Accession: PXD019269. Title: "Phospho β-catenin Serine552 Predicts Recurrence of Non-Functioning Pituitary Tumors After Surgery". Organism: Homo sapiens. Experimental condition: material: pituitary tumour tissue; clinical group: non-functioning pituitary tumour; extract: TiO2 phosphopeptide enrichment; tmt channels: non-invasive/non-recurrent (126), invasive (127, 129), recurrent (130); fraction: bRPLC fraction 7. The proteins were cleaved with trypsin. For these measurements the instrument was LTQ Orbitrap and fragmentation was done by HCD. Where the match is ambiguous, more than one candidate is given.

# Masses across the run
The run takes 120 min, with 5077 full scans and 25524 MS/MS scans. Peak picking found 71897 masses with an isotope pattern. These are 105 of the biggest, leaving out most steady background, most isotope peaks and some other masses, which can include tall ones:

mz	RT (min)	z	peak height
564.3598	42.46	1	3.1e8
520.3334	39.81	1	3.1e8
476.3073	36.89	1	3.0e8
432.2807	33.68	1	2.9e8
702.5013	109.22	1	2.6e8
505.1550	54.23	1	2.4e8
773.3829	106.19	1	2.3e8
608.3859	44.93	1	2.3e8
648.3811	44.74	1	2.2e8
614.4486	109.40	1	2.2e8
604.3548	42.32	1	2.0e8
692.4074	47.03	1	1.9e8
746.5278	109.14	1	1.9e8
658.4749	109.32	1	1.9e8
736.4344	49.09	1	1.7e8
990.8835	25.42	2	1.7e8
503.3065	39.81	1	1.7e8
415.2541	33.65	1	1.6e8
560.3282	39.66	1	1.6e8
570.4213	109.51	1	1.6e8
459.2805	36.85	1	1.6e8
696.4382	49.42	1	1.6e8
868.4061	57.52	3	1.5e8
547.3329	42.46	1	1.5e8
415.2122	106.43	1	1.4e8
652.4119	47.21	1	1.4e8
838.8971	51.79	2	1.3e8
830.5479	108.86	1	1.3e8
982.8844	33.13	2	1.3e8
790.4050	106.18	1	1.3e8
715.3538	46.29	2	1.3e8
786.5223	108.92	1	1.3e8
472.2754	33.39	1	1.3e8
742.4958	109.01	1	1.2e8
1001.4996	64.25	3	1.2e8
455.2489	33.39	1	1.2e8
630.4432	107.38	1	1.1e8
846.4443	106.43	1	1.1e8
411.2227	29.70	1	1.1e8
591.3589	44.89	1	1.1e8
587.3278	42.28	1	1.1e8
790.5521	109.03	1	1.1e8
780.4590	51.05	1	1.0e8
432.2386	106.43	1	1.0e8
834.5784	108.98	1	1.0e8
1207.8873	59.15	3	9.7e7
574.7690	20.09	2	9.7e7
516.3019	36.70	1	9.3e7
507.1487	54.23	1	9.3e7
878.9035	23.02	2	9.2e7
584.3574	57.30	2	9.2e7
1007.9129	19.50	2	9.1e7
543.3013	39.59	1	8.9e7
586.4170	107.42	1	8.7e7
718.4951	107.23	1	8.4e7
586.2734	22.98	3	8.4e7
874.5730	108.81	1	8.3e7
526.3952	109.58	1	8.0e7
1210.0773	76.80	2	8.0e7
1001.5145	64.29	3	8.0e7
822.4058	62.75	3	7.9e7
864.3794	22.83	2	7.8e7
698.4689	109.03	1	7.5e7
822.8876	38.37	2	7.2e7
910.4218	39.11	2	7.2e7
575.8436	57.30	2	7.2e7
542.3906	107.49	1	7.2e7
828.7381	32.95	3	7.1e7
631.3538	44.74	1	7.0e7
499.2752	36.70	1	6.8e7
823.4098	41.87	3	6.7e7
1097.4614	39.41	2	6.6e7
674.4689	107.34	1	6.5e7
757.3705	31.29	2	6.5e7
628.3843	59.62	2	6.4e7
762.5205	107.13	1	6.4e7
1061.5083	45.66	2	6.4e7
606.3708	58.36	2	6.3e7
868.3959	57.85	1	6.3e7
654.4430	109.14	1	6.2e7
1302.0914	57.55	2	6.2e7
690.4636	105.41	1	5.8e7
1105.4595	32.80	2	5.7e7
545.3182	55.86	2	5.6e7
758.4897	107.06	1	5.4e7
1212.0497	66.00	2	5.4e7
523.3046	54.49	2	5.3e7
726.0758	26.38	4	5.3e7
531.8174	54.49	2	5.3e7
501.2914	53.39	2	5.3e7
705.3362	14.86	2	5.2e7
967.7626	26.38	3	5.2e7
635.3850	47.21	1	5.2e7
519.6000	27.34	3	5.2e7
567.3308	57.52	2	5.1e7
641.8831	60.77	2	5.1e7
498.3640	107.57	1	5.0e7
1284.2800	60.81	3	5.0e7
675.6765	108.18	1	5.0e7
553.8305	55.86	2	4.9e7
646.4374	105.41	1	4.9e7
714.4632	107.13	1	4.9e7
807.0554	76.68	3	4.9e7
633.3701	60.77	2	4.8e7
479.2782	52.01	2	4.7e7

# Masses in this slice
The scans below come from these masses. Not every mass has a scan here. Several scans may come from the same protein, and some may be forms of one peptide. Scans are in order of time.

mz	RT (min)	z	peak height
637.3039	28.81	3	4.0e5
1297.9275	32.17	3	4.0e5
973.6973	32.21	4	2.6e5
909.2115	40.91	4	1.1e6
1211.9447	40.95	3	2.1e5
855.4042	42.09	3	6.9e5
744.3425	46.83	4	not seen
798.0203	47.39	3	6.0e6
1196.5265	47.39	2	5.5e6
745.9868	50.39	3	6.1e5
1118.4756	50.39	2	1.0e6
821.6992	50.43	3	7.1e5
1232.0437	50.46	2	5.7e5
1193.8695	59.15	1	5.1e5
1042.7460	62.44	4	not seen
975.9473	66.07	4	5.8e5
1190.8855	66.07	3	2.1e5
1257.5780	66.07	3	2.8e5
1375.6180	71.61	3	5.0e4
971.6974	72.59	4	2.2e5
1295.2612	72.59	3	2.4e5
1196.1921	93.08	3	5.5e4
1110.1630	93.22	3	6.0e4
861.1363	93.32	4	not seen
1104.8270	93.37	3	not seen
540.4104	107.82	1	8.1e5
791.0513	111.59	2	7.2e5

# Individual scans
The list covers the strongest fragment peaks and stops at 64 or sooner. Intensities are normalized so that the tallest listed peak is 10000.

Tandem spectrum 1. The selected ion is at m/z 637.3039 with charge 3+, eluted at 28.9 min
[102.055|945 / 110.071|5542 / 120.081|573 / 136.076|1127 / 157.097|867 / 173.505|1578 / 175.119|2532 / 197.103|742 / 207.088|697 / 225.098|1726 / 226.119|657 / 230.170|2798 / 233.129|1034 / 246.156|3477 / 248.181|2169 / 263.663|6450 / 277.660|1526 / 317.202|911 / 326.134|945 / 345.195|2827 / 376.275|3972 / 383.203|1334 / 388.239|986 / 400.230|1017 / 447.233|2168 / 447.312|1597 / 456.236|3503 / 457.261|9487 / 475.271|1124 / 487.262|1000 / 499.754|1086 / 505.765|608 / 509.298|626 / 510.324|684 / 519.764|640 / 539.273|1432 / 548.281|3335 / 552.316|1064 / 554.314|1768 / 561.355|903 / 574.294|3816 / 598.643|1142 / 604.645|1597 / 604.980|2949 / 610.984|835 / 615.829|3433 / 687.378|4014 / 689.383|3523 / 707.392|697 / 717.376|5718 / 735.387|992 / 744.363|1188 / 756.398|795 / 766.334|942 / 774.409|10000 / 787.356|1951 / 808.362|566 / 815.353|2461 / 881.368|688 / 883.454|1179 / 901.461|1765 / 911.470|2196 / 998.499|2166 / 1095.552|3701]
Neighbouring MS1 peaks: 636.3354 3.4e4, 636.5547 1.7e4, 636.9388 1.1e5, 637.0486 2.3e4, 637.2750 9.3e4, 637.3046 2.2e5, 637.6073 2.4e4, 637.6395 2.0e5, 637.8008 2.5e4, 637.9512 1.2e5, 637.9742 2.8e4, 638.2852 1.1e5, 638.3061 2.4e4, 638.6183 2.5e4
Assignments:
y1: 175.119
y3: 400.230
y4: 487.262
y5: 574.294
y6: 687.378
y7: 774.409
y8: 911.470
y8++: 456.236
y9: 998.499
y9++: 499.754
y10: 1095.552
y10++: 548.281
b1: 317.202
b2: 388.239
b5: 815.353
y3-NH3: 383.203
y7-H2O: 756.398
y8-H2O++: 447.233
y10-H2O++: 539.273
b3-H3PO4: 457.261
b4-H3PO4: 554.314
b5-H3PO4: 717.376
b7-H3PO4: 901.461
b8-H3PO4++: 519.764
a5: 787.356
parent-H3PO4+++: 604.645
internal SH-CO: 197.103
internal SH-H2O: 207.088
internal SH: 225.098
internal PQ: 226.119
imm. H: 110.071
imm. Y: 136.076
whole tag: 230.170
parent-H3PO4+++ 13C: 604.980
Putative IDs:
1) (tmt)-SAS(ph)PYPSHSLSSPQR (99%)

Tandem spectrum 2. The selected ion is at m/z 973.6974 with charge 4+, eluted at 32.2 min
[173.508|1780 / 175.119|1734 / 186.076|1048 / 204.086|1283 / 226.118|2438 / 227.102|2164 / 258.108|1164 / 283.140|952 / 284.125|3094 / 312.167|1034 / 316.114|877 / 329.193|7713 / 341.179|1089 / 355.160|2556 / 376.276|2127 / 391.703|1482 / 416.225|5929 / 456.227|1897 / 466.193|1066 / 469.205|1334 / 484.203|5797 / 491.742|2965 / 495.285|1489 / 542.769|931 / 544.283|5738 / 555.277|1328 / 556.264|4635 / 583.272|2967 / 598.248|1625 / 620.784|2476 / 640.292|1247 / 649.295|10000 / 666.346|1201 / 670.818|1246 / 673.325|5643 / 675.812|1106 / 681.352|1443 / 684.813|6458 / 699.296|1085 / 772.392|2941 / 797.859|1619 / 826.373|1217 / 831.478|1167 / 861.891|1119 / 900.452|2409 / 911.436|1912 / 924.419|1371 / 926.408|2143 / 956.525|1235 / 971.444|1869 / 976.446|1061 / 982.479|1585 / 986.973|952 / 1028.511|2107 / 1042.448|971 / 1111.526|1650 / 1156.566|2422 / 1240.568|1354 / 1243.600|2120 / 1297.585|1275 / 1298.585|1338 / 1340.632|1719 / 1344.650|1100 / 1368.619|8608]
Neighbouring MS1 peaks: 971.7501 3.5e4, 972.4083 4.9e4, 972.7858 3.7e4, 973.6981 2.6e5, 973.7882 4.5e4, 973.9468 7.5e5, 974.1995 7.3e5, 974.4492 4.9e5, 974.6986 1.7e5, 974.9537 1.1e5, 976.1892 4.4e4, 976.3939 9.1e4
Assignments:
y1: 175.119
y3: 329.193
y4: 416.225
y6: 544.283
y7: 673.325
y8: 772.392
y9: 900.452
y10: 1028.511
y12: 1156.566
y13: 1243.600
y14: 1344.650
y20++: 971.444
b3: 495.285
b5: 681.352
b5++: 341.179
b6++: 391.703
b7: 911.436
b7++: 456.227
b8: 982.479
b8++: 491.742
b9: 1111.526
b9++: 556.264
b10: 1240.568
b10++: 620.784
b11: 1297.585
b11++: 649.295
b12: 1368.619
b12++: 684.813
b14++: 797.859
b15++: 826.373
b16++: 861.891
b17++: 926.408
y3-NH3: 312.167
b11-H2O++: 640.292
b12-H2O++: 675.812
a12: 1340.632
internal PQ: 226.118
internal PE: 227.102
internal EGA: 258.108
internal PQG: 283.140
internal PEG: 284.125
internal EEG: 316.114
internal EGAP: 355.160
internal PQGGE: 469.205
internal PEGAE: 484.203
internal PEGAEV: 583.272
internal PQGGEE: 598.248
b11 13C: 1298.585
Putative IDs:
1) (tmt)-GAHGETEAEEGAPEGAEVPQGGEETSGAQQVEGASPGR (99%)

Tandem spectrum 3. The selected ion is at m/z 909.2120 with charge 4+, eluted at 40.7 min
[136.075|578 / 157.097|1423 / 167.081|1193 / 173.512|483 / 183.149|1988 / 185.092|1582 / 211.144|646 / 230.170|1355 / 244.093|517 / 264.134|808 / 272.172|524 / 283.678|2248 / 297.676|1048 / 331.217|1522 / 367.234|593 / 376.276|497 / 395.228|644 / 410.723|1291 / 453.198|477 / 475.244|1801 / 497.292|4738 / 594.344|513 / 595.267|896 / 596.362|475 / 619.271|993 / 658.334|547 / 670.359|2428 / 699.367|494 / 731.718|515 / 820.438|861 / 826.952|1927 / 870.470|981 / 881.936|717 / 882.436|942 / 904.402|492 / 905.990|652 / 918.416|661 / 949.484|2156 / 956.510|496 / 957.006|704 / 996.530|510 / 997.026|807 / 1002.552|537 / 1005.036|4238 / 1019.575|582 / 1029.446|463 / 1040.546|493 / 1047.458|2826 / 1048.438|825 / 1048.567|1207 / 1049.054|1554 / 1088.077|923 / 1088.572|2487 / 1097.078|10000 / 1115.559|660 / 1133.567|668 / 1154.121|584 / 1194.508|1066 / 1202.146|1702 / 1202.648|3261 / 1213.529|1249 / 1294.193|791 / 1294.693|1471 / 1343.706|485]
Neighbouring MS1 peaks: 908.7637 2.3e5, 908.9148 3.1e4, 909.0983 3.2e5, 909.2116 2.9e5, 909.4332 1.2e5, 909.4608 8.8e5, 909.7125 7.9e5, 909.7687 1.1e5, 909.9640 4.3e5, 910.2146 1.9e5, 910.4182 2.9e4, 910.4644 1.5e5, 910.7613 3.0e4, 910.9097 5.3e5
Assignments:
y2: 272.172
y5: 596.362
y10: 1019.575
y16++: 826.952
y17++: 870.470
y18++: 905.990
y19++: 956.510
y20++: 1005.036
y20+++: 670.359
y21+++: 699.367
y22++: 1097.078
y22+++: 731.718
y24++: 1202.146
y26++: 1294.193
b1: 331.217
b3: 595.267
b6: 918.416
b7: 1047.458
y10-NH3: 1002.552
y20-NH3++: 996.530
y22-H2O++: 1088.077
y22-NH3++: 1088.572
b3-H3PO4: 497.292
b4-H3PO4: 594.344
b6-H3PO4: 820.438
b7-H3PO4: 949.484
b7-H2O: 1029.446
b9-H3PO4: 1133.567
b9-H2O: 1213.529
b11-H3PO4: 1343.706
internal PS-CO: 157.097
internal PS-H2O: 167.081
internal PL-CO: 183.149
internal PS: 185.092
internal PL: 211.144
internal PSPL: 395.228
internal PPEE: 453.198
whole tag: 230.170
y19++ 13C: 957.006
y20-NH3++ 13C: 997.026
y24++ 13C: 1202.648
y26++ 13C: 1294.693
Putative IDs:
1) (tmt)-TPS(ph)PPEEPSPLPSPTASPNHTLAPASPAPARPR (95%)

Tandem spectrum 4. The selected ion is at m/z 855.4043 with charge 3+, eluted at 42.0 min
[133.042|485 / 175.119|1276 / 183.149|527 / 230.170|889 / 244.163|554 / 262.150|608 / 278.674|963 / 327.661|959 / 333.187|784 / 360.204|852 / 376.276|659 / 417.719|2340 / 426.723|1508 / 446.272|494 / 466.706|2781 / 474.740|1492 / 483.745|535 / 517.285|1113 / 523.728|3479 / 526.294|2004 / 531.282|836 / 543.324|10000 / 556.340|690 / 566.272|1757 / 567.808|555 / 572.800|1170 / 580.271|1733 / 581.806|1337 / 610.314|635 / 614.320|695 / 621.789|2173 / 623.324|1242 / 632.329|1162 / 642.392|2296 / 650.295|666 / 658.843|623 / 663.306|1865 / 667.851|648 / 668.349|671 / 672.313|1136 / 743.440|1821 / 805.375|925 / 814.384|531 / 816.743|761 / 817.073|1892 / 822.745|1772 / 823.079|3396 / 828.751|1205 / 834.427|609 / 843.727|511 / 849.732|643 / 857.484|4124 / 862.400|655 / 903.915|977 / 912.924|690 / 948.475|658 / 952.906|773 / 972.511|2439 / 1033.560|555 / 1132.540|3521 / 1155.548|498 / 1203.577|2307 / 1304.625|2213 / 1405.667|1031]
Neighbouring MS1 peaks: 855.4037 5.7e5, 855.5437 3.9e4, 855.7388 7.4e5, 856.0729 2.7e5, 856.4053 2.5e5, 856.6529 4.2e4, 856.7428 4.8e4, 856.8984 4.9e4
Assignments:
y1: 175.119
y2: 262.150
y3: 333.187
y4: 446.272
y5: 543.324
y6: 642.392
y7: 743.440
y8: 857.484
y9: 972.511
y10: 1132.540
y11: 1203.577
y12: 1304.625
y13: 1405.667
b2++: 244.163
b3++: 327.661
b5++: 466.706
b6++: 523.728
b7++: 580.271
y5-NH3: 526.294
b3-H3PO4: 556.340
b3-H3PO4++: 278.674
b4-H3PO4++: 360.204
b5-H3PO4: 834.427
b5-H3PO4++: 417.719
b6-H3PO4: 948.475
b6-H3PO4++: 474.740
b7-H3PO4++: 531.282
b8-H3PO4++: 581.806
b8-H2O++: 621.789
b9-H3PO4++: 632.329
b9-H2O++: 672.313
b10-H3PO4++: 667.851
b12-H3PO4++: 805.375
b13-H3PO4++: 862.400
b14-H3PO4++: 912.924
b14-H2O++: 952.906
parent-H3PO4+++: 822.745
parent-NH3+++: 849.732
imm. C(cam): 133.042
whole tag: 230.170
b10-H3PO4++ 13C: 668.349
parent-H3PO4+++ 13C: 823.079
Putative IDs:
1) (tmt)-TRS(ph)YDNLTTAC(cam)DNTVPLASR (70%)
2) (tmt)-T(ph)RSYDNLTTAC(cam)DNTVPLASR (25%)
Positional isomers that this scan does not fully resolve.

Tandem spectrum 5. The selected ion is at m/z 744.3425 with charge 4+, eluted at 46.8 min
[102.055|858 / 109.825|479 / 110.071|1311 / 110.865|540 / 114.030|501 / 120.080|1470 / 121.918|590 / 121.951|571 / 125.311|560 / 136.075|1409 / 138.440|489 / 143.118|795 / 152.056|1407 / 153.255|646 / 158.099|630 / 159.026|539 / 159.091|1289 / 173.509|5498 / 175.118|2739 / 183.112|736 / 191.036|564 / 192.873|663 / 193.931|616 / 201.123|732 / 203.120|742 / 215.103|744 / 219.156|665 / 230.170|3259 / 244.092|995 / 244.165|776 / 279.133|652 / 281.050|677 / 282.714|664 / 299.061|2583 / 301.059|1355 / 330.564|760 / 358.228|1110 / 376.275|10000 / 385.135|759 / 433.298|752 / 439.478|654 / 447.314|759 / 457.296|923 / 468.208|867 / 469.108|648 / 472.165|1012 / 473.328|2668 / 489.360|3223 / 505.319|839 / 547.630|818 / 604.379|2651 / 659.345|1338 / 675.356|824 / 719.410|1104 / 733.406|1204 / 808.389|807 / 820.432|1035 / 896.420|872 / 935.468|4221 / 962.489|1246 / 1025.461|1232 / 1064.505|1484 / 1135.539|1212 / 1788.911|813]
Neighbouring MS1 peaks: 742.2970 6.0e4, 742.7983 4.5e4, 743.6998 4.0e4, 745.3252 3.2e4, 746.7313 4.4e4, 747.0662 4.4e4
Assignments:
y1: 376.275
y2: 489.360
y3: 604.379
y4: 719.410
y6: 962.489
b1: 358.228
b2: 457.296
b4: 733.406
b5: 820.432
b6: 935.468
b7: 1064.505
b8: 1135.539
internal PDGN(deam): 385.135
internal PDGN(deam)S: 472.165
imm. E: 102.055
imm. F: 120.080
imm. Y: 136.075
whole tag: 230.170
Putative IDs:
1) (tmt)-QVFESDEAPDGN(deam)SYQDDQDDLK(tmt) (70%)
2) (tmt)-QVFESDEAPDGNSYQ(deam)DDQDDLK(tmt) (15%)

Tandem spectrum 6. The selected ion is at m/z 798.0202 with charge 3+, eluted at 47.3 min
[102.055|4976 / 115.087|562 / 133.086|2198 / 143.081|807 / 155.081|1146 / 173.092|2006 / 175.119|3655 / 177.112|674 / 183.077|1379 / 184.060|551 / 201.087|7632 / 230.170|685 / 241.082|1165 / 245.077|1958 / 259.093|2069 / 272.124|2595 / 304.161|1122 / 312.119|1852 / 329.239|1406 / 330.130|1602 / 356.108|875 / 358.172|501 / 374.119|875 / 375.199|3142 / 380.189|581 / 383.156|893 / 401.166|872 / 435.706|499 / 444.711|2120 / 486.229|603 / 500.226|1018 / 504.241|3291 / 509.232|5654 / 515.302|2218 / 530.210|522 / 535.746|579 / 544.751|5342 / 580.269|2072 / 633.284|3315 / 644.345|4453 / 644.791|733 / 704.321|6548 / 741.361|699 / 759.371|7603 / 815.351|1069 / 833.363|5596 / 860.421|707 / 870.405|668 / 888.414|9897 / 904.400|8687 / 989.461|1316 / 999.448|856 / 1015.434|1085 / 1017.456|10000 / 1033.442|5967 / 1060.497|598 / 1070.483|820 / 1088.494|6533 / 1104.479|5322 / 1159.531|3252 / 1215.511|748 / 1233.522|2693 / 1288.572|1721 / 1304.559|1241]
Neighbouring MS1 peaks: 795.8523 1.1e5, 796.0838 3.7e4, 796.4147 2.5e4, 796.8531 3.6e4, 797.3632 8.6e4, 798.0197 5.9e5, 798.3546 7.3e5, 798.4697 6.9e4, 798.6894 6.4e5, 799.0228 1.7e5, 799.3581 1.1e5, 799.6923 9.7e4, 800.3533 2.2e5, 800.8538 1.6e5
Assignments:
y1: 175.119
y2: 304.161
y3: 375.199
y4: 504.241
y5: 633.284
y6: 704.321
y7: 833.363
y8: 904.400
y9: 1033.442
y10: 1104.479
y11: 1233.522
y12: 1304.559
b1: 329.239
b3: 515.302
b4: 644.345
b5: 759.371
b6: 888.414
b7: 1017.456
b8: 1088.494
b9: 1159.531
b10: 1288.572
y3-NH3: 358.172
y4-H2O: 486.229
y7-H2O: 815.351
y9-H2O: 1015.434
y11-H2O: 1215.511
b5-H2O: 741.361
b6-H2O: 870.405
b7-H2O: 999.448
b8-H2O: 1070.483
a6: 860.421
a7: 989.461
a8: 1060.497
internal AA-CO: 115.087
internal AA: 143.081
internal EA-CO: 173.092
internal EA-H2O: 183.077
internal EA: 201.087
internal EE-H2O: 241.082
internal ED: 245.077
internal EE: 259.093
internal EAA: 272.124
internal EEA-H2O: 312.119
internal EEA: 330.130
internal EED-H2O: 356.108
internal EED: 374.119
internal EEAA: 401.166
imm. E: 102.055
whole tag: 230.170
Putative IDs:
1) (tmt)-VGEEDEEAAEAEAEAEEAER (99%)

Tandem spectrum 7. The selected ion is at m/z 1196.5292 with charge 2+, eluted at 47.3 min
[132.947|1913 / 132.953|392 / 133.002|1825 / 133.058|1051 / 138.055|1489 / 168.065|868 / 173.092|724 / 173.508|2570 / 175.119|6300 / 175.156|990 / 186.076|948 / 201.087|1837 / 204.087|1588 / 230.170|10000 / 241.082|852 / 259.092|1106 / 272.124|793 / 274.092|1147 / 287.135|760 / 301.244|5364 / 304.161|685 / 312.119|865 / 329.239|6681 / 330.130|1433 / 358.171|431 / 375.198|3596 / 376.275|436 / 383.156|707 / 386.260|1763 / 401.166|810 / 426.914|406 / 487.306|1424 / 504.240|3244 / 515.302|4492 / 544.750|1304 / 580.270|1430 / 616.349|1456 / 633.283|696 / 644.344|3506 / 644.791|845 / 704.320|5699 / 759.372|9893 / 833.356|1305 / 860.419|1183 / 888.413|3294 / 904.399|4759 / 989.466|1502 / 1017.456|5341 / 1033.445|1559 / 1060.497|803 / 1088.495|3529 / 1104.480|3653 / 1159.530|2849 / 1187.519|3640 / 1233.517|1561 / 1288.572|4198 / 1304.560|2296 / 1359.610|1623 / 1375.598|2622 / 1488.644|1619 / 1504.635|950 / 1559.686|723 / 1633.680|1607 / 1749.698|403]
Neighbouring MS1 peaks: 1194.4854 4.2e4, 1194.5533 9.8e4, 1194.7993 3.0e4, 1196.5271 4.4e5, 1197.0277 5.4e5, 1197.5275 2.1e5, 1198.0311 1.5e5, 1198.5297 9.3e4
Same neutral mass as scan 6, in a different charge state and at about the same time. Shared peaks include scan 6's y5, y6, y7, y8, y9, y10, y11 and y12.
Assignments:
y1: 175.119
y2: 304.161
y3: 375.198
y4: 504.240
y5: 633.283
y6: 704.320
y7: 833.356
y8: 904.399
y9: 1033.445
y10: 1104.480
y11: 1233.517
y12: 1304.560
y13: 1375.598
y14: 1504.635
y15: 1633.680
b1: 329.239
b2: 386.260
b3: 515.302
b4: 644.344
b5: 759.372
b6: 888.413
b7: 1017.456
b8: 1088.495
b9: 1159.530
b10: 1288.572
b11: 1359.610
b12: 1488.644
b13: 1559.686
y2-NH3: 287.135
y3-NH3: 358.171
a1: 301.244
a3: 487.306
a4: 616.349
a6: 860.419
a7: 989.466
a8: 1060.497
parent-H2O++: 1187.519
internal EA-CO: 173.092
internal EA: 201.087
internal EE-H2O: 241.082
internal EE: 259.092
internal EAA: 272.124
internal EEA-H2O: 312.119
internal EEA: 330.130
internal EEAA: 401.166
whole tag: 230.170
Putative IDs:
1) (tmt)-VGEEDEEAAEAEAEAEEAER (99%)

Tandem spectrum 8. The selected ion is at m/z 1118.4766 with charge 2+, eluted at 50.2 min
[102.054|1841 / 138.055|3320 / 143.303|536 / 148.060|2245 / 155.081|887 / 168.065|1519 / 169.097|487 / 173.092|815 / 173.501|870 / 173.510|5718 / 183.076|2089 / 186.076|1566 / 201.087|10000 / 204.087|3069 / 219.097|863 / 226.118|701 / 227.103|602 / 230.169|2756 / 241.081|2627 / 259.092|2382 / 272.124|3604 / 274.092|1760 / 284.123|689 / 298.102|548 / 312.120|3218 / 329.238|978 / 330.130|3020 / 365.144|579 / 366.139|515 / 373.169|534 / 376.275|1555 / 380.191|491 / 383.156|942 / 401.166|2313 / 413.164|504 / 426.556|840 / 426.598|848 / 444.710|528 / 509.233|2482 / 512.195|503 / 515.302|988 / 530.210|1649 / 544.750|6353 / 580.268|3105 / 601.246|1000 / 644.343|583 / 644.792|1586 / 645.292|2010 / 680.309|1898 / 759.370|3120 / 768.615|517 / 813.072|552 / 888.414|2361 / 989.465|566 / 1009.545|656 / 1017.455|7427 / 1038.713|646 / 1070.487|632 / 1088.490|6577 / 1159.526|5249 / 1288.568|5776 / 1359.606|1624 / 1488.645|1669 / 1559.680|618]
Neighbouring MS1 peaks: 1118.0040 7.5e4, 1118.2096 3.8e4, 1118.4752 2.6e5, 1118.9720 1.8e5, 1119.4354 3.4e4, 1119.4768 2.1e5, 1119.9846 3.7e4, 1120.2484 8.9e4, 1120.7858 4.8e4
Against scan 6, this peptide measures about 156.10 Da lighter. Recurring here: scan 6's b3, b4, b5, b6, b7, b8, b9 and b10. Shifted by that mass: scan 6's y2 to 148.060 (y1 here), y3 to 219.097 (y2 here).
Assignments:
y1: 148.060
y2: 219.097
b1: 329.238
b3: 515.302
b4: 644.343
b5: 759.370
b6: 888.414
b7: 1017.455
b8: 1088.490
b9: 1159.526
b10: 1288.568
b11: 1359.606
b12: 1488.645
b13: 1559.680
y2-H2O: 201.087
y3-H2O: 330.130
y5-H2O: 530.210
b8-H2O: 1070.487
a7: 989.465
internal EE-H2O: 241.081
internal EE: 259.092
internal EAA: 272.124
internal EEAA: 401.166
imm. E: 102.054
whole tag: 230.169
Putative IDs:
1) (tmt)-VGEEDEEAAEAEAEAEEAE (99%)

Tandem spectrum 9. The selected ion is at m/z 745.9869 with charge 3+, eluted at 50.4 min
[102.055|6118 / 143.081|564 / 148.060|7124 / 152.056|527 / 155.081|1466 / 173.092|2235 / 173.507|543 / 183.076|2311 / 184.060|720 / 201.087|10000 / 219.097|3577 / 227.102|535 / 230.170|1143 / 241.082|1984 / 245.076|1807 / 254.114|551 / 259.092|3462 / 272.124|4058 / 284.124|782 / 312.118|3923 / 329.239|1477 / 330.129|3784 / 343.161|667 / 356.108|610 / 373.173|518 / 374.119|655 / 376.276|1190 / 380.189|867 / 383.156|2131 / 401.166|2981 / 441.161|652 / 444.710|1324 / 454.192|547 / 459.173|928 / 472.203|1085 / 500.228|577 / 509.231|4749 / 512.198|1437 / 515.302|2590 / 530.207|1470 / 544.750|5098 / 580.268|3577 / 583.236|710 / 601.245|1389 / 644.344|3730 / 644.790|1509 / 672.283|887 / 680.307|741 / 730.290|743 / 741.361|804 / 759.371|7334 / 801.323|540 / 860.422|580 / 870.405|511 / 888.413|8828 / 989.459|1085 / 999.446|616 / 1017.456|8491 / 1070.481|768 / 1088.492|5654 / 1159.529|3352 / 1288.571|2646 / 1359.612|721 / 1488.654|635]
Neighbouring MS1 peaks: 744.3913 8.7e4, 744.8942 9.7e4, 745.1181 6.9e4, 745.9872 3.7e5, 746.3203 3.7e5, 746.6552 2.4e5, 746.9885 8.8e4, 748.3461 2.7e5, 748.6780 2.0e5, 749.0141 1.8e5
The same neutral mass as scan 8, in a different charge state and at about the same time. The peaks in common include scan 8's b7, b8, b9, b10, b11, b12, y1 and y2.
Assignments:
y1: 148.060
y2: 219.097
b1: 329.239
b3: 515.302
b4: 644.344
b5: 759.371
b6: 888.413
b7: 1017.456
b8: 1088.492
b9: 1159.529
b10: 1288.571
b11: 1359.612
b12: 1488.654
y2-H2O: 201.087
y3-H2O: 330.129
y4-H2O: 459.173
y5-H2O: 530.207
y7-H2O: 730.290
b5-H2O: 741.361
b6-H2O: 870.405
b7-H2O: 999.446
b8-H2O: 1070.481
a6: 860.422
a7: 989.459
internal AA: 143.081
internal EE-H2O: 241.082
internal ED: 245.076
internal EAA-H2O: 254.114
internal EE: 259.092
internal EAA: 272.124
internal AAEA: 343.161
internal EED-H2O: 356.108
internal EED: 374.119
internal EEAA: 401.166
imm. E: 102.055
whole tag: 230.170
Putative IDs:
1) (tmt)-VGEEDEEAAEAEAEAEEAE (99%)

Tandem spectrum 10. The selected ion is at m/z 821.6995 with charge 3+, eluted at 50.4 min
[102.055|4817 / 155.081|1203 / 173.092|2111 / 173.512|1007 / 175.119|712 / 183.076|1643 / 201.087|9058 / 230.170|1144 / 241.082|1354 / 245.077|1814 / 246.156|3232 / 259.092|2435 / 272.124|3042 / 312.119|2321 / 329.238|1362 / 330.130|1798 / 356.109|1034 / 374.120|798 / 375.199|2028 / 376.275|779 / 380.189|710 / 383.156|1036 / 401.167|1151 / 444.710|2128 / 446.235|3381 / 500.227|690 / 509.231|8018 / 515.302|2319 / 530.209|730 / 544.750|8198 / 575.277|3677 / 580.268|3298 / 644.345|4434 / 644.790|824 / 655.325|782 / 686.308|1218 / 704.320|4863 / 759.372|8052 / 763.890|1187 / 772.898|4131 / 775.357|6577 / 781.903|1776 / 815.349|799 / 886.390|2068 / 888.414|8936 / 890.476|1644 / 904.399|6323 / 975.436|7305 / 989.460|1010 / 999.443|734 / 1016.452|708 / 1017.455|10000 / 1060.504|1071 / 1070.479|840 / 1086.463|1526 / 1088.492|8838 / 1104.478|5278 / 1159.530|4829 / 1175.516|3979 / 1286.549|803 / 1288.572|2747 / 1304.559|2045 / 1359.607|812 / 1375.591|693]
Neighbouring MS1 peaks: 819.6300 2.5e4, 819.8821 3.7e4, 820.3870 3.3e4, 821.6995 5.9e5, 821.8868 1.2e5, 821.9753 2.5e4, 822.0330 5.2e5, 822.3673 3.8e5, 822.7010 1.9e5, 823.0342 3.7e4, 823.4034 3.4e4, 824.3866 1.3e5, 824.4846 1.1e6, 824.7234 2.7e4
Relative to scan 7, the neutral mass is about 71.03 Da heavier. Recurring here: that scan's b4, b5, b6, b7, b8, b9, b10 and b11. Shifted by that mass: that scan's y1 to 246.156 (y2 here), y2 to 375.199 (y3 here), y3 to 446.235 (y4 here), y4 to 575.277 (y5 here), y5 to 704.320 (y6 here).
Assignments:
y2: 246.156
y3: 375.199
y4: 446.235
y5: 575.277
y6: 704.320
y7: 775.357
y8: 904.399
y9: 975.436
y10: 1104.478
y11: 1175.516
y12: 1304.559
y13: 1375.591
b1: 329.238
b3: 515.302
b4: 644.345
b5: 759.372
b6: 888.414
b7: 1017.455
b8: 1088.492
b9: 1159.530
b10: 1288.572
b11: 1359.607
y6-H2O: 686.308
y8-H2O: 886.390
y10-H2O: 1086.463
y12-H2O: 1286.549
b7-H2O: 999.443
b8-H2O: 1070.479
a7: 989.460
a8: 1060.504
internal EA-CO: 173.092
internal EA-H2O: 183.076
internal EA: 201.087
internal EE-H2O: 241.082
internal ED: 245.077
internal EE: 259.092
internal EAA: 272.124
internal EEA-H2O: 312.119
internal EEA: 330.130
internal EED-H2O: 356.109
internal EED: 374.120
internal EEAA: 401.167
imm. E: 102.055
whole tag: 230.170
Putative IDs:
1) (tmt)-VGEEDEEAAEAEAEAEEAERA (99%)

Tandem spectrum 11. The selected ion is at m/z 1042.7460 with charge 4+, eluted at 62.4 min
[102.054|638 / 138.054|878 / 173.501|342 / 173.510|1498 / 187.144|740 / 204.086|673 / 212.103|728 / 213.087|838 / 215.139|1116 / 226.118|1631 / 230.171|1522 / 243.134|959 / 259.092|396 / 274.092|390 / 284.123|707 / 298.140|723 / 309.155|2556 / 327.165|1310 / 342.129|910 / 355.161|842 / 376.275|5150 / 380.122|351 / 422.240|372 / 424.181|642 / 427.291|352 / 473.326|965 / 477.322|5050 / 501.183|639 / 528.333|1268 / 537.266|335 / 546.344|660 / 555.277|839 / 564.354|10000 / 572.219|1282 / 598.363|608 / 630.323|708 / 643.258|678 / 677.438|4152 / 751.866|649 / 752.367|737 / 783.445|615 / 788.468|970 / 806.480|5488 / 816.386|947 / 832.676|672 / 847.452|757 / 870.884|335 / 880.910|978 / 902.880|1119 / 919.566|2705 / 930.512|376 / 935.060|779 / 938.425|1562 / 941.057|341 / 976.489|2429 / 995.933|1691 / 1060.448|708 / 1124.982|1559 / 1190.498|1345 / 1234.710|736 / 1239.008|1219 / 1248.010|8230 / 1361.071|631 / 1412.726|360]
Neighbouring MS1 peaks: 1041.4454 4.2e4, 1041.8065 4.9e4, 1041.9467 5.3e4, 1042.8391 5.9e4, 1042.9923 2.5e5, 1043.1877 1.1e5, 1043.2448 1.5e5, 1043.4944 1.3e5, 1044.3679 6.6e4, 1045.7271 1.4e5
Assignments:
y1: 376.275
y2: 477.322
y3: 564.354
y4: 677.438
y5: 806.480
y6: 919.566
y9: 1234.710
b3+++: 215.139
b9++: 630.323
b12++: 751.866
b13++: 816.386
b14++: 880.910
b15++: 938.425
b16++: 995.933
b17++: 1060.448
b18++: 1124.982
b19++: 1190.498
b20++: 1248.010
b23+++: 941.057
y3-H2O: 546.344
y5-H2O: 788.468
b20-H2O++: 1239.008
internal DP: 213.087
internal PQ: 226.118
internal IE: 243.134
internal EE: 259.092
internal PQT-H2O: 309.155
internal PQT: 327.165
internal PQTID: 555.277
imm. E: 102.054
whole tag: 230.171
b12++ 13C: 752.367
Putative IDs:
1) RK(tmt)EAEGTEEGGEEEDDEEMDPQTIDSLIELSTK(tmt) (99%)

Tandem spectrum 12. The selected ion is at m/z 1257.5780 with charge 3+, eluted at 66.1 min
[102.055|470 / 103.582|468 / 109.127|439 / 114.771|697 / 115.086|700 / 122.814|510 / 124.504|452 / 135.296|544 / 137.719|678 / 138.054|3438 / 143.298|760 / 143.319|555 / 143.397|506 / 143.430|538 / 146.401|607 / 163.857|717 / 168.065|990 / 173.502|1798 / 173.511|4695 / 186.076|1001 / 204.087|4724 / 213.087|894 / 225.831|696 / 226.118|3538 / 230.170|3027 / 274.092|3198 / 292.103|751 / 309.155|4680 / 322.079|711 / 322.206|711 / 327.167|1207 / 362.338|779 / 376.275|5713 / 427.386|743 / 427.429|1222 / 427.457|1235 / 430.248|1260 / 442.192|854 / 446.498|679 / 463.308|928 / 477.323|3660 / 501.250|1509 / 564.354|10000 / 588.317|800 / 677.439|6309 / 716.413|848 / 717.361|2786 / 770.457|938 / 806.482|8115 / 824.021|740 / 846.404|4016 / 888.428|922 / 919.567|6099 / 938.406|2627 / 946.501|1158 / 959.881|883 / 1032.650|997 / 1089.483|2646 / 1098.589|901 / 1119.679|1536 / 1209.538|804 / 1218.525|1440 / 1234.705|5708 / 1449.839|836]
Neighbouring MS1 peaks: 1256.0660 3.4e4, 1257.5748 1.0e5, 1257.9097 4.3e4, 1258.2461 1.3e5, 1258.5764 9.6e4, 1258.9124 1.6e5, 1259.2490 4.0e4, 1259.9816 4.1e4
Relative to scan 11, this peptide measures about 397.24 Da lighter. Recurring here: scan 11's y1, y2, y3, y4, y5, y6 and y9.
Assignments:
y1: 376.275
y2: 477.323
y3: 564.354
y4: 677.439
y5: 806.482
y6: 919.567
y7: 1032.650
y8: 1119.679
y9: 1234.705
b2: 430.248
b4: 588.317
b5: 717.361
b6: 846.404
b9: 1089.483
b10: 1218.525
y11-NH3++: 716.413
internal DP: 213.087
internal PQ: 226.118
internal PQT-H2O: 309.155
internal PQT: 327.167
internal DPQT: 442.192
imm. E: 102.055
whole tag: 230.170
Putative IDs:
1) (tmt)-AEGTEEGGEEEDDEEM(ox)DPQTIDSLIELSTK(tmt) (80%)
2) (tmt)-AEGTEEGGEEEDDEEMDP(ox)QTIDSLIELSTK(tmt) (20%)
Positional isomers that this scan does not fully resolve.

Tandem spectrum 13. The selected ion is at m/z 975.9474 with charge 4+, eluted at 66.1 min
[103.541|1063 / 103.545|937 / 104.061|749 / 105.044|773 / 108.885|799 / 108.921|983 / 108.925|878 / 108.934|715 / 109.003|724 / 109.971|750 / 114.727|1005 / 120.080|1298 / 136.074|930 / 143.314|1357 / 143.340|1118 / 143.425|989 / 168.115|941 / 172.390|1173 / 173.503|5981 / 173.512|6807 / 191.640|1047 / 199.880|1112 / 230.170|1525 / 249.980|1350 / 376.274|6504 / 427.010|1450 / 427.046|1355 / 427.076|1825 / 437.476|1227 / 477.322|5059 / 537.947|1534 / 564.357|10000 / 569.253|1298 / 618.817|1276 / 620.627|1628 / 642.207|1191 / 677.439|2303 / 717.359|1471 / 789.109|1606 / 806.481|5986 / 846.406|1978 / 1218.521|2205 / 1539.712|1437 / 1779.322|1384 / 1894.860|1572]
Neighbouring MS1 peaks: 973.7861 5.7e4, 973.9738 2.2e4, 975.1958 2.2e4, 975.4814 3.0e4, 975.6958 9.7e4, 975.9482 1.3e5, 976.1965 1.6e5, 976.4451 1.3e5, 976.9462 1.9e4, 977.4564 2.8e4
Assignments:
y1: 376.274
y2: 477.322
y3: 564.357
y4: 677.439
y5: 806.481
b5: 717.359
b6: 846.406
b10: 1218.521
whole tag: 230.170
Putative IDs:
1) (tmt)-EAEGTEEGGEEEDDEEM(ox)DPQTIDSLIELSTK(tmt) selected as M+1 (70%)
2) (tmt)-EAEGTEEGGEEEDDEEMDP(ox)QTIDSLIELSTK(tmt) selected as M+1 (20%)
Positional isomers that this scan does not fully resolve.

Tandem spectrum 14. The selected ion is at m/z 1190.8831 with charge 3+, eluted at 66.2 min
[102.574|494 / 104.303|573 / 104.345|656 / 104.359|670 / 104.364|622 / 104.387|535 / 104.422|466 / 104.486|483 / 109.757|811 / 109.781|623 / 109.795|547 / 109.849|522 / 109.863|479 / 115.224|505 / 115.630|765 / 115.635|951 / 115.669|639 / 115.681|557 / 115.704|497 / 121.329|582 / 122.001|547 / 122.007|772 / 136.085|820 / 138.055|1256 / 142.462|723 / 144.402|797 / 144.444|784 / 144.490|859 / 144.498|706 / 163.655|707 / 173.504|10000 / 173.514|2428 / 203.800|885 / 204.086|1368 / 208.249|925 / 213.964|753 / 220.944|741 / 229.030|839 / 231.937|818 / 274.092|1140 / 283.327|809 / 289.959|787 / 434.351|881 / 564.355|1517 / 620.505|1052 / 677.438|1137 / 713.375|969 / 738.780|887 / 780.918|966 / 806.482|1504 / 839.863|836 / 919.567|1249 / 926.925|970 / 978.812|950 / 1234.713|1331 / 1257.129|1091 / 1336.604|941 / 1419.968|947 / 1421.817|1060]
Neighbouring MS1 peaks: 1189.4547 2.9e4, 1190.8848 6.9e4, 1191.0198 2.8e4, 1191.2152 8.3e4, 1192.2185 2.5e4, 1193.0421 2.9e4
Assignments:
y3: 564.355
y4: 677.438
y5: 806.482
y6: 919.567
y9: 1234.713
Putative IDs:
1) (tmt)-GTEEGGEEEDDEEM(ox)DPQTIDSLIELSTK(tmt) (45%)
2) (tmt)-GTEEGGEEEDDEEMDP(ox)QTIDSLIELSTK(tmt) (10%)
Positional isomers that this scan does not fully resolve.

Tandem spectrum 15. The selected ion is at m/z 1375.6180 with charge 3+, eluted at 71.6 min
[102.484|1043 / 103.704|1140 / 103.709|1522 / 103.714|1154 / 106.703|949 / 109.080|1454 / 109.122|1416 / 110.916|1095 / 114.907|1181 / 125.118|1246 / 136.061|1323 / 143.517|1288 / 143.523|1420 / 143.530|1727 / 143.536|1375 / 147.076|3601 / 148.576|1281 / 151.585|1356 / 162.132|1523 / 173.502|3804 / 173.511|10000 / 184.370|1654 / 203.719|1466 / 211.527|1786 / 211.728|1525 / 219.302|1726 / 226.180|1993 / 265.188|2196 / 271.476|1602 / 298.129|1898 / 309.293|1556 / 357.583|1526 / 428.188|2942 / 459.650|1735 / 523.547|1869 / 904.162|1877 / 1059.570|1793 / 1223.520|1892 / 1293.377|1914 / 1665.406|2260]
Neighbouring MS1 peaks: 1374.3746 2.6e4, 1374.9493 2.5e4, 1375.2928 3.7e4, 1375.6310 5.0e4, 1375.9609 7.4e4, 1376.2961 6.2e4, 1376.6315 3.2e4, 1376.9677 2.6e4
Assignments: none
Putative IDs: unassigned

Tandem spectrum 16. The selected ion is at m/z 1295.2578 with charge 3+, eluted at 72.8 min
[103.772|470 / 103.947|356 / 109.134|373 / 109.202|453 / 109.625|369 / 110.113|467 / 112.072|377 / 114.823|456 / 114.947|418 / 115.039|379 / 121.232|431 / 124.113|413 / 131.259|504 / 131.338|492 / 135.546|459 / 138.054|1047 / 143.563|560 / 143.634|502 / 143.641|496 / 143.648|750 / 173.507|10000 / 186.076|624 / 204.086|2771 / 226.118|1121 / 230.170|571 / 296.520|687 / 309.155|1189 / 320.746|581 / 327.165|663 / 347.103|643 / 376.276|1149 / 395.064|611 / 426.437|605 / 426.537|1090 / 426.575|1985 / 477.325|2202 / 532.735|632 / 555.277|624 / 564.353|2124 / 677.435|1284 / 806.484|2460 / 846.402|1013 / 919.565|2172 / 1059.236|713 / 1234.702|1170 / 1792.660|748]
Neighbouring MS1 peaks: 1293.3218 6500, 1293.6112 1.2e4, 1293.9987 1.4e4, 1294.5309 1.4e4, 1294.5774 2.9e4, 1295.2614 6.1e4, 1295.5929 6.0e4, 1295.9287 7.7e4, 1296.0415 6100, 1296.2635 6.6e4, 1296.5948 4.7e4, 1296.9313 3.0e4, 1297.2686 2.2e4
Against scan 11, the neutral mass is about 284.20 Da lighter. The peaks in common include that scan's y1, y2, y3, y4, y5, y6 and y9.
Assignments:
y1: 376.276
y2: 477.325
y3: 564.353
y4: 677.435
y5: 806.484
y6: 919.565
y9: 1234.702
b6: 846.402
internal PQT-H2O: 309.155
internal PQT: 327.165
internal PQTID: 555.277
whole tag: 230.170
Putative IDs:
1) (tmt)-EAEGTEEGGEEEDDEEMDPQTIDSLIELSTK(tmt) (90%)

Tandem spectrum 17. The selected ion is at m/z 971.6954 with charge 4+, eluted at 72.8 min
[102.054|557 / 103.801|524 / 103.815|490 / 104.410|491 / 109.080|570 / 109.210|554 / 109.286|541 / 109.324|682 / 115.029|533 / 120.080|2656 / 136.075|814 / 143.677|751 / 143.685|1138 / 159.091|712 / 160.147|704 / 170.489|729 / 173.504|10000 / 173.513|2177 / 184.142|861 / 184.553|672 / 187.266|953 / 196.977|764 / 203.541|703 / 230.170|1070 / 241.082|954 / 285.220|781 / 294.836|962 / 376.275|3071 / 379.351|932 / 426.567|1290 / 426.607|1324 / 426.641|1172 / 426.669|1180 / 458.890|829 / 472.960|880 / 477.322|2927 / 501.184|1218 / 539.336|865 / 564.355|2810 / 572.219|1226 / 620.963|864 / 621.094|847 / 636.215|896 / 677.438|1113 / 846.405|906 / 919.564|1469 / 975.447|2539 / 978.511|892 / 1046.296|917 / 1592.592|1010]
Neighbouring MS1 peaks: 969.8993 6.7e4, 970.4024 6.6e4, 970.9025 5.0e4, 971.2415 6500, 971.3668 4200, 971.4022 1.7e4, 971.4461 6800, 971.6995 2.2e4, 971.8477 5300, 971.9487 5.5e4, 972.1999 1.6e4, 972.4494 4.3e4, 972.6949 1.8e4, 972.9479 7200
The same neutral mass as scan 16, in a different charge state and at about the same time. Shared peaks include that scan's b6, y1, y2, y3, y4 and y6.
Assignments:
y1: 376.275
y2: 477.322
y3: 564.355
y4: 677.438
y6: 919.564
b6: 846.405
b7: 975.447
imm. E: 102.054
whole tag: 230.170
Putative IDs:
1) (tmt)-EAEGTEEGGEEEDDEEMDPQTIDSLIELSTK(tmt) (60%)

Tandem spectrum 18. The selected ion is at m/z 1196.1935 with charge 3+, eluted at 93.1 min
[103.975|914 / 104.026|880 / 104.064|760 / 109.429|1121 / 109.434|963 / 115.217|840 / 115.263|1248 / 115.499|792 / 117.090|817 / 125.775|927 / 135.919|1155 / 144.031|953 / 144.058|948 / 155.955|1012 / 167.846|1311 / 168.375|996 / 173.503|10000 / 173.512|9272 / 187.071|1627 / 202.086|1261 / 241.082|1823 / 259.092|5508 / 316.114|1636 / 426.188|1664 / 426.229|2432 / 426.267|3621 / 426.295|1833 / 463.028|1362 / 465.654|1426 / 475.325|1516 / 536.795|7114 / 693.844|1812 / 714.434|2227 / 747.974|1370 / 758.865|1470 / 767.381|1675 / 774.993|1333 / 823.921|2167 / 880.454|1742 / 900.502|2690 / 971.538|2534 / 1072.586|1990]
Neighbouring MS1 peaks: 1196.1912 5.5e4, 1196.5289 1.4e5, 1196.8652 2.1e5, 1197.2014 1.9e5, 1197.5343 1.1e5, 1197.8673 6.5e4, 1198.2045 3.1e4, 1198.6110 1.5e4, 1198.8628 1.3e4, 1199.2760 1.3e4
Assignments:
b5: 714.434
b7: 900.502
b8: 971.538
b9: 1072.586
y2-H2O: 259.092
Putative IDs:
1) (tmt)-AVNSLGEATC(cam)TAELIVETM(ox)EEGEGEGEEEEE (60%)

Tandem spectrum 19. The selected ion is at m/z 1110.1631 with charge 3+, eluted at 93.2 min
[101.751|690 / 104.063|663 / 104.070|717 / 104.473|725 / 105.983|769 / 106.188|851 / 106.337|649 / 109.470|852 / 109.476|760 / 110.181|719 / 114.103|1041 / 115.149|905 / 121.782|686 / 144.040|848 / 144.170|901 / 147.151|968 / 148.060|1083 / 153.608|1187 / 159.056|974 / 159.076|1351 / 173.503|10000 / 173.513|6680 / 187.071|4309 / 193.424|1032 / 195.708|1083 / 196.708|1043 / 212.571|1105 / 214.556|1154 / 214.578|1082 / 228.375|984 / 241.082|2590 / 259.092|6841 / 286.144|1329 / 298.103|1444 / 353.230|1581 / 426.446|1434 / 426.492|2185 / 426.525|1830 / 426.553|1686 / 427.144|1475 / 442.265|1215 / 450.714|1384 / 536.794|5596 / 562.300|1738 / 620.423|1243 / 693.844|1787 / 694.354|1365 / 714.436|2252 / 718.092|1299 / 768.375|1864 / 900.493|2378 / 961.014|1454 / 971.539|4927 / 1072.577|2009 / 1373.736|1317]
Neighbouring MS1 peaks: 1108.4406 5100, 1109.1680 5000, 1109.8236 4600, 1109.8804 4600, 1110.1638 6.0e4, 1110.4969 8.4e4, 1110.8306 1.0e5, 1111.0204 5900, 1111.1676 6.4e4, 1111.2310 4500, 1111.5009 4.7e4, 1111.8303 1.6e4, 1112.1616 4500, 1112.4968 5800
Assignments:
y1: 148.060
b5: 714.436
b7: 900.493
b8: 971.539
b9: 1072.577
y2-H2O: 259.092
Putative IDs:
1) (tmt)-AVNSLGEATC(cam)TAELIVETM(ox)EEGEGEGEEE (60%)

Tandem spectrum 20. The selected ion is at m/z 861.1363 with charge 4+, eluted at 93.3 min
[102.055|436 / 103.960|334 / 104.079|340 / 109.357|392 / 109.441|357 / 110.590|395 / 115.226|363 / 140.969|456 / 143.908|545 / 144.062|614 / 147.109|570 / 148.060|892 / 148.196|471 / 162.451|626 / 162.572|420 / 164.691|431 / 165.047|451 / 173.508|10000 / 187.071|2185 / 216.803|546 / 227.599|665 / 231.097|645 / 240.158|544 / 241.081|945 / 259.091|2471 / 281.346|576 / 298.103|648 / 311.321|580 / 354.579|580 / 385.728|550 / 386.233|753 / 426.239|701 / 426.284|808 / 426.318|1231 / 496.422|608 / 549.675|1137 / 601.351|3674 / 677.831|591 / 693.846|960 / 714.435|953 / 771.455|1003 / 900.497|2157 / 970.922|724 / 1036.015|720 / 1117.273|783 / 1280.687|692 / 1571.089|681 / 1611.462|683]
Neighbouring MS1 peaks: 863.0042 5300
Assignments:
y1: 148.060
b4: 601.351
b5: 714.435
b6: 771.455
b7: 900.497
y2-H2O: 259.091
imm. E: 102.055
Putative IDs:
1) (tmt)-AVNSLGEATC(cam)TAELIVETMEEGEGEGEEEE (60%)

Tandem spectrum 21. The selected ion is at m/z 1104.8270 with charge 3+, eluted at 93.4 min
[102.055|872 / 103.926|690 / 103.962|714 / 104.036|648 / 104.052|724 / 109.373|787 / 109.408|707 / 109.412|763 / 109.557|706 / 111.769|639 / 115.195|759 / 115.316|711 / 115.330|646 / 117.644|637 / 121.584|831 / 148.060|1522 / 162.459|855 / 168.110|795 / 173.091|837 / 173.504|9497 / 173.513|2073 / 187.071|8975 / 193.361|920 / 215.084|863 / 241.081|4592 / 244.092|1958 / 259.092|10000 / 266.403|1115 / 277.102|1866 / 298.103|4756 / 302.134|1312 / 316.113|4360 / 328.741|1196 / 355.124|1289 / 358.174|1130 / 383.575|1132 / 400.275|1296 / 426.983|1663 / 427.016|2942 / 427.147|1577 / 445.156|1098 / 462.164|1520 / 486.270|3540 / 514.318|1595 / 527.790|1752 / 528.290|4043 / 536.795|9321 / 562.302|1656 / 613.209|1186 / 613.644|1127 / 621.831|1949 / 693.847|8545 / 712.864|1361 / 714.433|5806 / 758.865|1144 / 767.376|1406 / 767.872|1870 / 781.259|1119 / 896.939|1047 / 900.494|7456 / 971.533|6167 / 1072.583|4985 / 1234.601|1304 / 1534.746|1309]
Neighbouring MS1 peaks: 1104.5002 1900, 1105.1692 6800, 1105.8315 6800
Assignments:
y1: 148.060
y2: 277.102
b2: 400.275
b3: 514.318
b5: 714.433
b7: 900.494
b8: 971.533
b9: 1072.583
y2-H2O: 259.092
y4-H2O: 445.156
internal GEG: 244.092
internal EEG-H2O: 298.103
internal EAT: 302.134
internal EEG: 316.113
internal EATC(cam): 462.164
imm. E: 102.055
imm. M: 104.052
Putative IDs:
1) (tmt)-AVNSLGEATC(cam)TAELIVETMEEGEGEGEEE (90%)

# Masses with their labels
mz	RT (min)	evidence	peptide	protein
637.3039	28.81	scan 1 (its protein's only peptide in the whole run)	(tmt)-SAS(ph)PYPSHSLSSPQR	ZC3H13 (rests on one peptide)
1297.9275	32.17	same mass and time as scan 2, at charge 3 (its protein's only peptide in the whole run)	(tmt)-GAHGETEAEEGAPEGAEVPQGGEETSGAQQVEGASPGR	CLIC6 (rests on one peptide)
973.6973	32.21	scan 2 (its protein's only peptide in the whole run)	(tmt)-GAHGETEAEEGAPEGAEVPQGGEETSGAQQVEGASPGR	CLIC6 (rests on one peptide)
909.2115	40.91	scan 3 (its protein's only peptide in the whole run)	(tmt)-TPS(ph)PPEEPSPLPSPTASPNHTLAPASPAPARPR	AMPH (rests on one peptide)
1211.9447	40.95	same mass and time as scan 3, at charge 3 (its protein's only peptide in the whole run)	(tmt)-TPS(ph)PPEEPSPLPSPTASPNHTLAPASPAPARPR	AMPH (rests on one peptide)
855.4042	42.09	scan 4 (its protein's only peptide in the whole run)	(tmt)-TRS(ph)YDNLTTAC(cam)DNTVPLASR (site uncertain)	MTMR3 (rests on one peptide)
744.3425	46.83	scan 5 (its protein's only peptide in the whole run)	(tmt)-QVFESDEAPDGN(deam)SYQDDQDDLK(tmt) (uncertain)	DOCK7 (rests on one peptide)
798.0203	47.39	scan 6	(tmt)-VGEEDEEAAEAEAEAEEAER	VGF
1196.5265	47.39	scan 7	(tmt)-VGEEDEEAAEAEAEAEEAER	VGF
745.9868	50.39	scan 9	(tmt)-VGEEDEEAAEAEAEAEEAE	VGF
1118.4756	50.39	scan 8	(tmt)-VGEEDEEAAEAEAEAEEAE	VGF
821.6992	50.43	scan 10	(tmt)-VGEEDEEAAEAEAEAEEAERA	VGF
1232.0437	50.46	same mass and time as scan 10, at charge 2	(tmt)-VGEEDEEAAEAEAEAEEAERA	VGF
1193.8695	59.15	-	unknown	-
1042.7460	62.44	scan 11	RK(tmt)EAEGTEEGGEEEDDEEMDPQTIDSLIELSTK(tmt)	VGF
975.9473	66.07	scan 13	(tmt)-EAEGTEEGGEEEDDEEM(ox)DPQTIDSLIELSTK(tmt) selected as M+1 (site uncertain)	VGF
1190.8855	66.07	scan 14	(tmt)-GTEEGGEEEDDEEM(ox)DPQTIDSLIELSTK(tmt) (only a guess)	VGF, if the peptide is right
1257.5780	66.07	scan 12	(tmt)-AEGTEEGGEEEDDEEM(ox)DPQTIDSLIELSTK(tmt) (site uncertain)	VGF
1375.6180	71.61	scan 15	unknown	-
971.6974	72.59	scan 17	(tmt)-EAEGTEEGGEEEDDEEMDPQTIDSLIELSTK(tmt) (uncertain)	VGF, if the peptide is right
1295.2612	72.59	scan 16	(tmt)-EAEGTEEGGEEEDDEEMDPQTIDSLIELSTK(tmt)	VGF
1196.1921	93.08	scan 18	(tmt)-AVNSLGEATC(cam)TAELIVETM(ox)EEGEGEGEEEEE (uncertain)	MYLK, if the peptide is right
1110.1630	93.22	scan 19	(tmt)-AVNSLGEATC(cam)TAELIVETM(ox)EEGEGEGEEE (uncertain)	MYLK, if the peptide is right
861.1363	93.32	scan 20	(tmt)-AVNSLGEATC(cam)TAELIVETMEEGEGEGEEEE (uncertain)	MYLK, if the peptide is right
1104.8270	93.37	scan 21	(tmt)-AVNSLGEATC(cam)TAELIVETMEEGEGEGEEE	MYLK
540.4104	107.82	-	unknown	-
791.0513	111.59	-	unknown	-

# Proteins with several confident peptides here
- Scans 6, 7, 8, 9, 10, 11, 12, 13 and 16: 6 peptides of Neurosecretory protein VGF (VGF, O15240). These scans cover residues 378-398 and 429-461 of its 615 residues. Scans 14 and 17 may belong here too.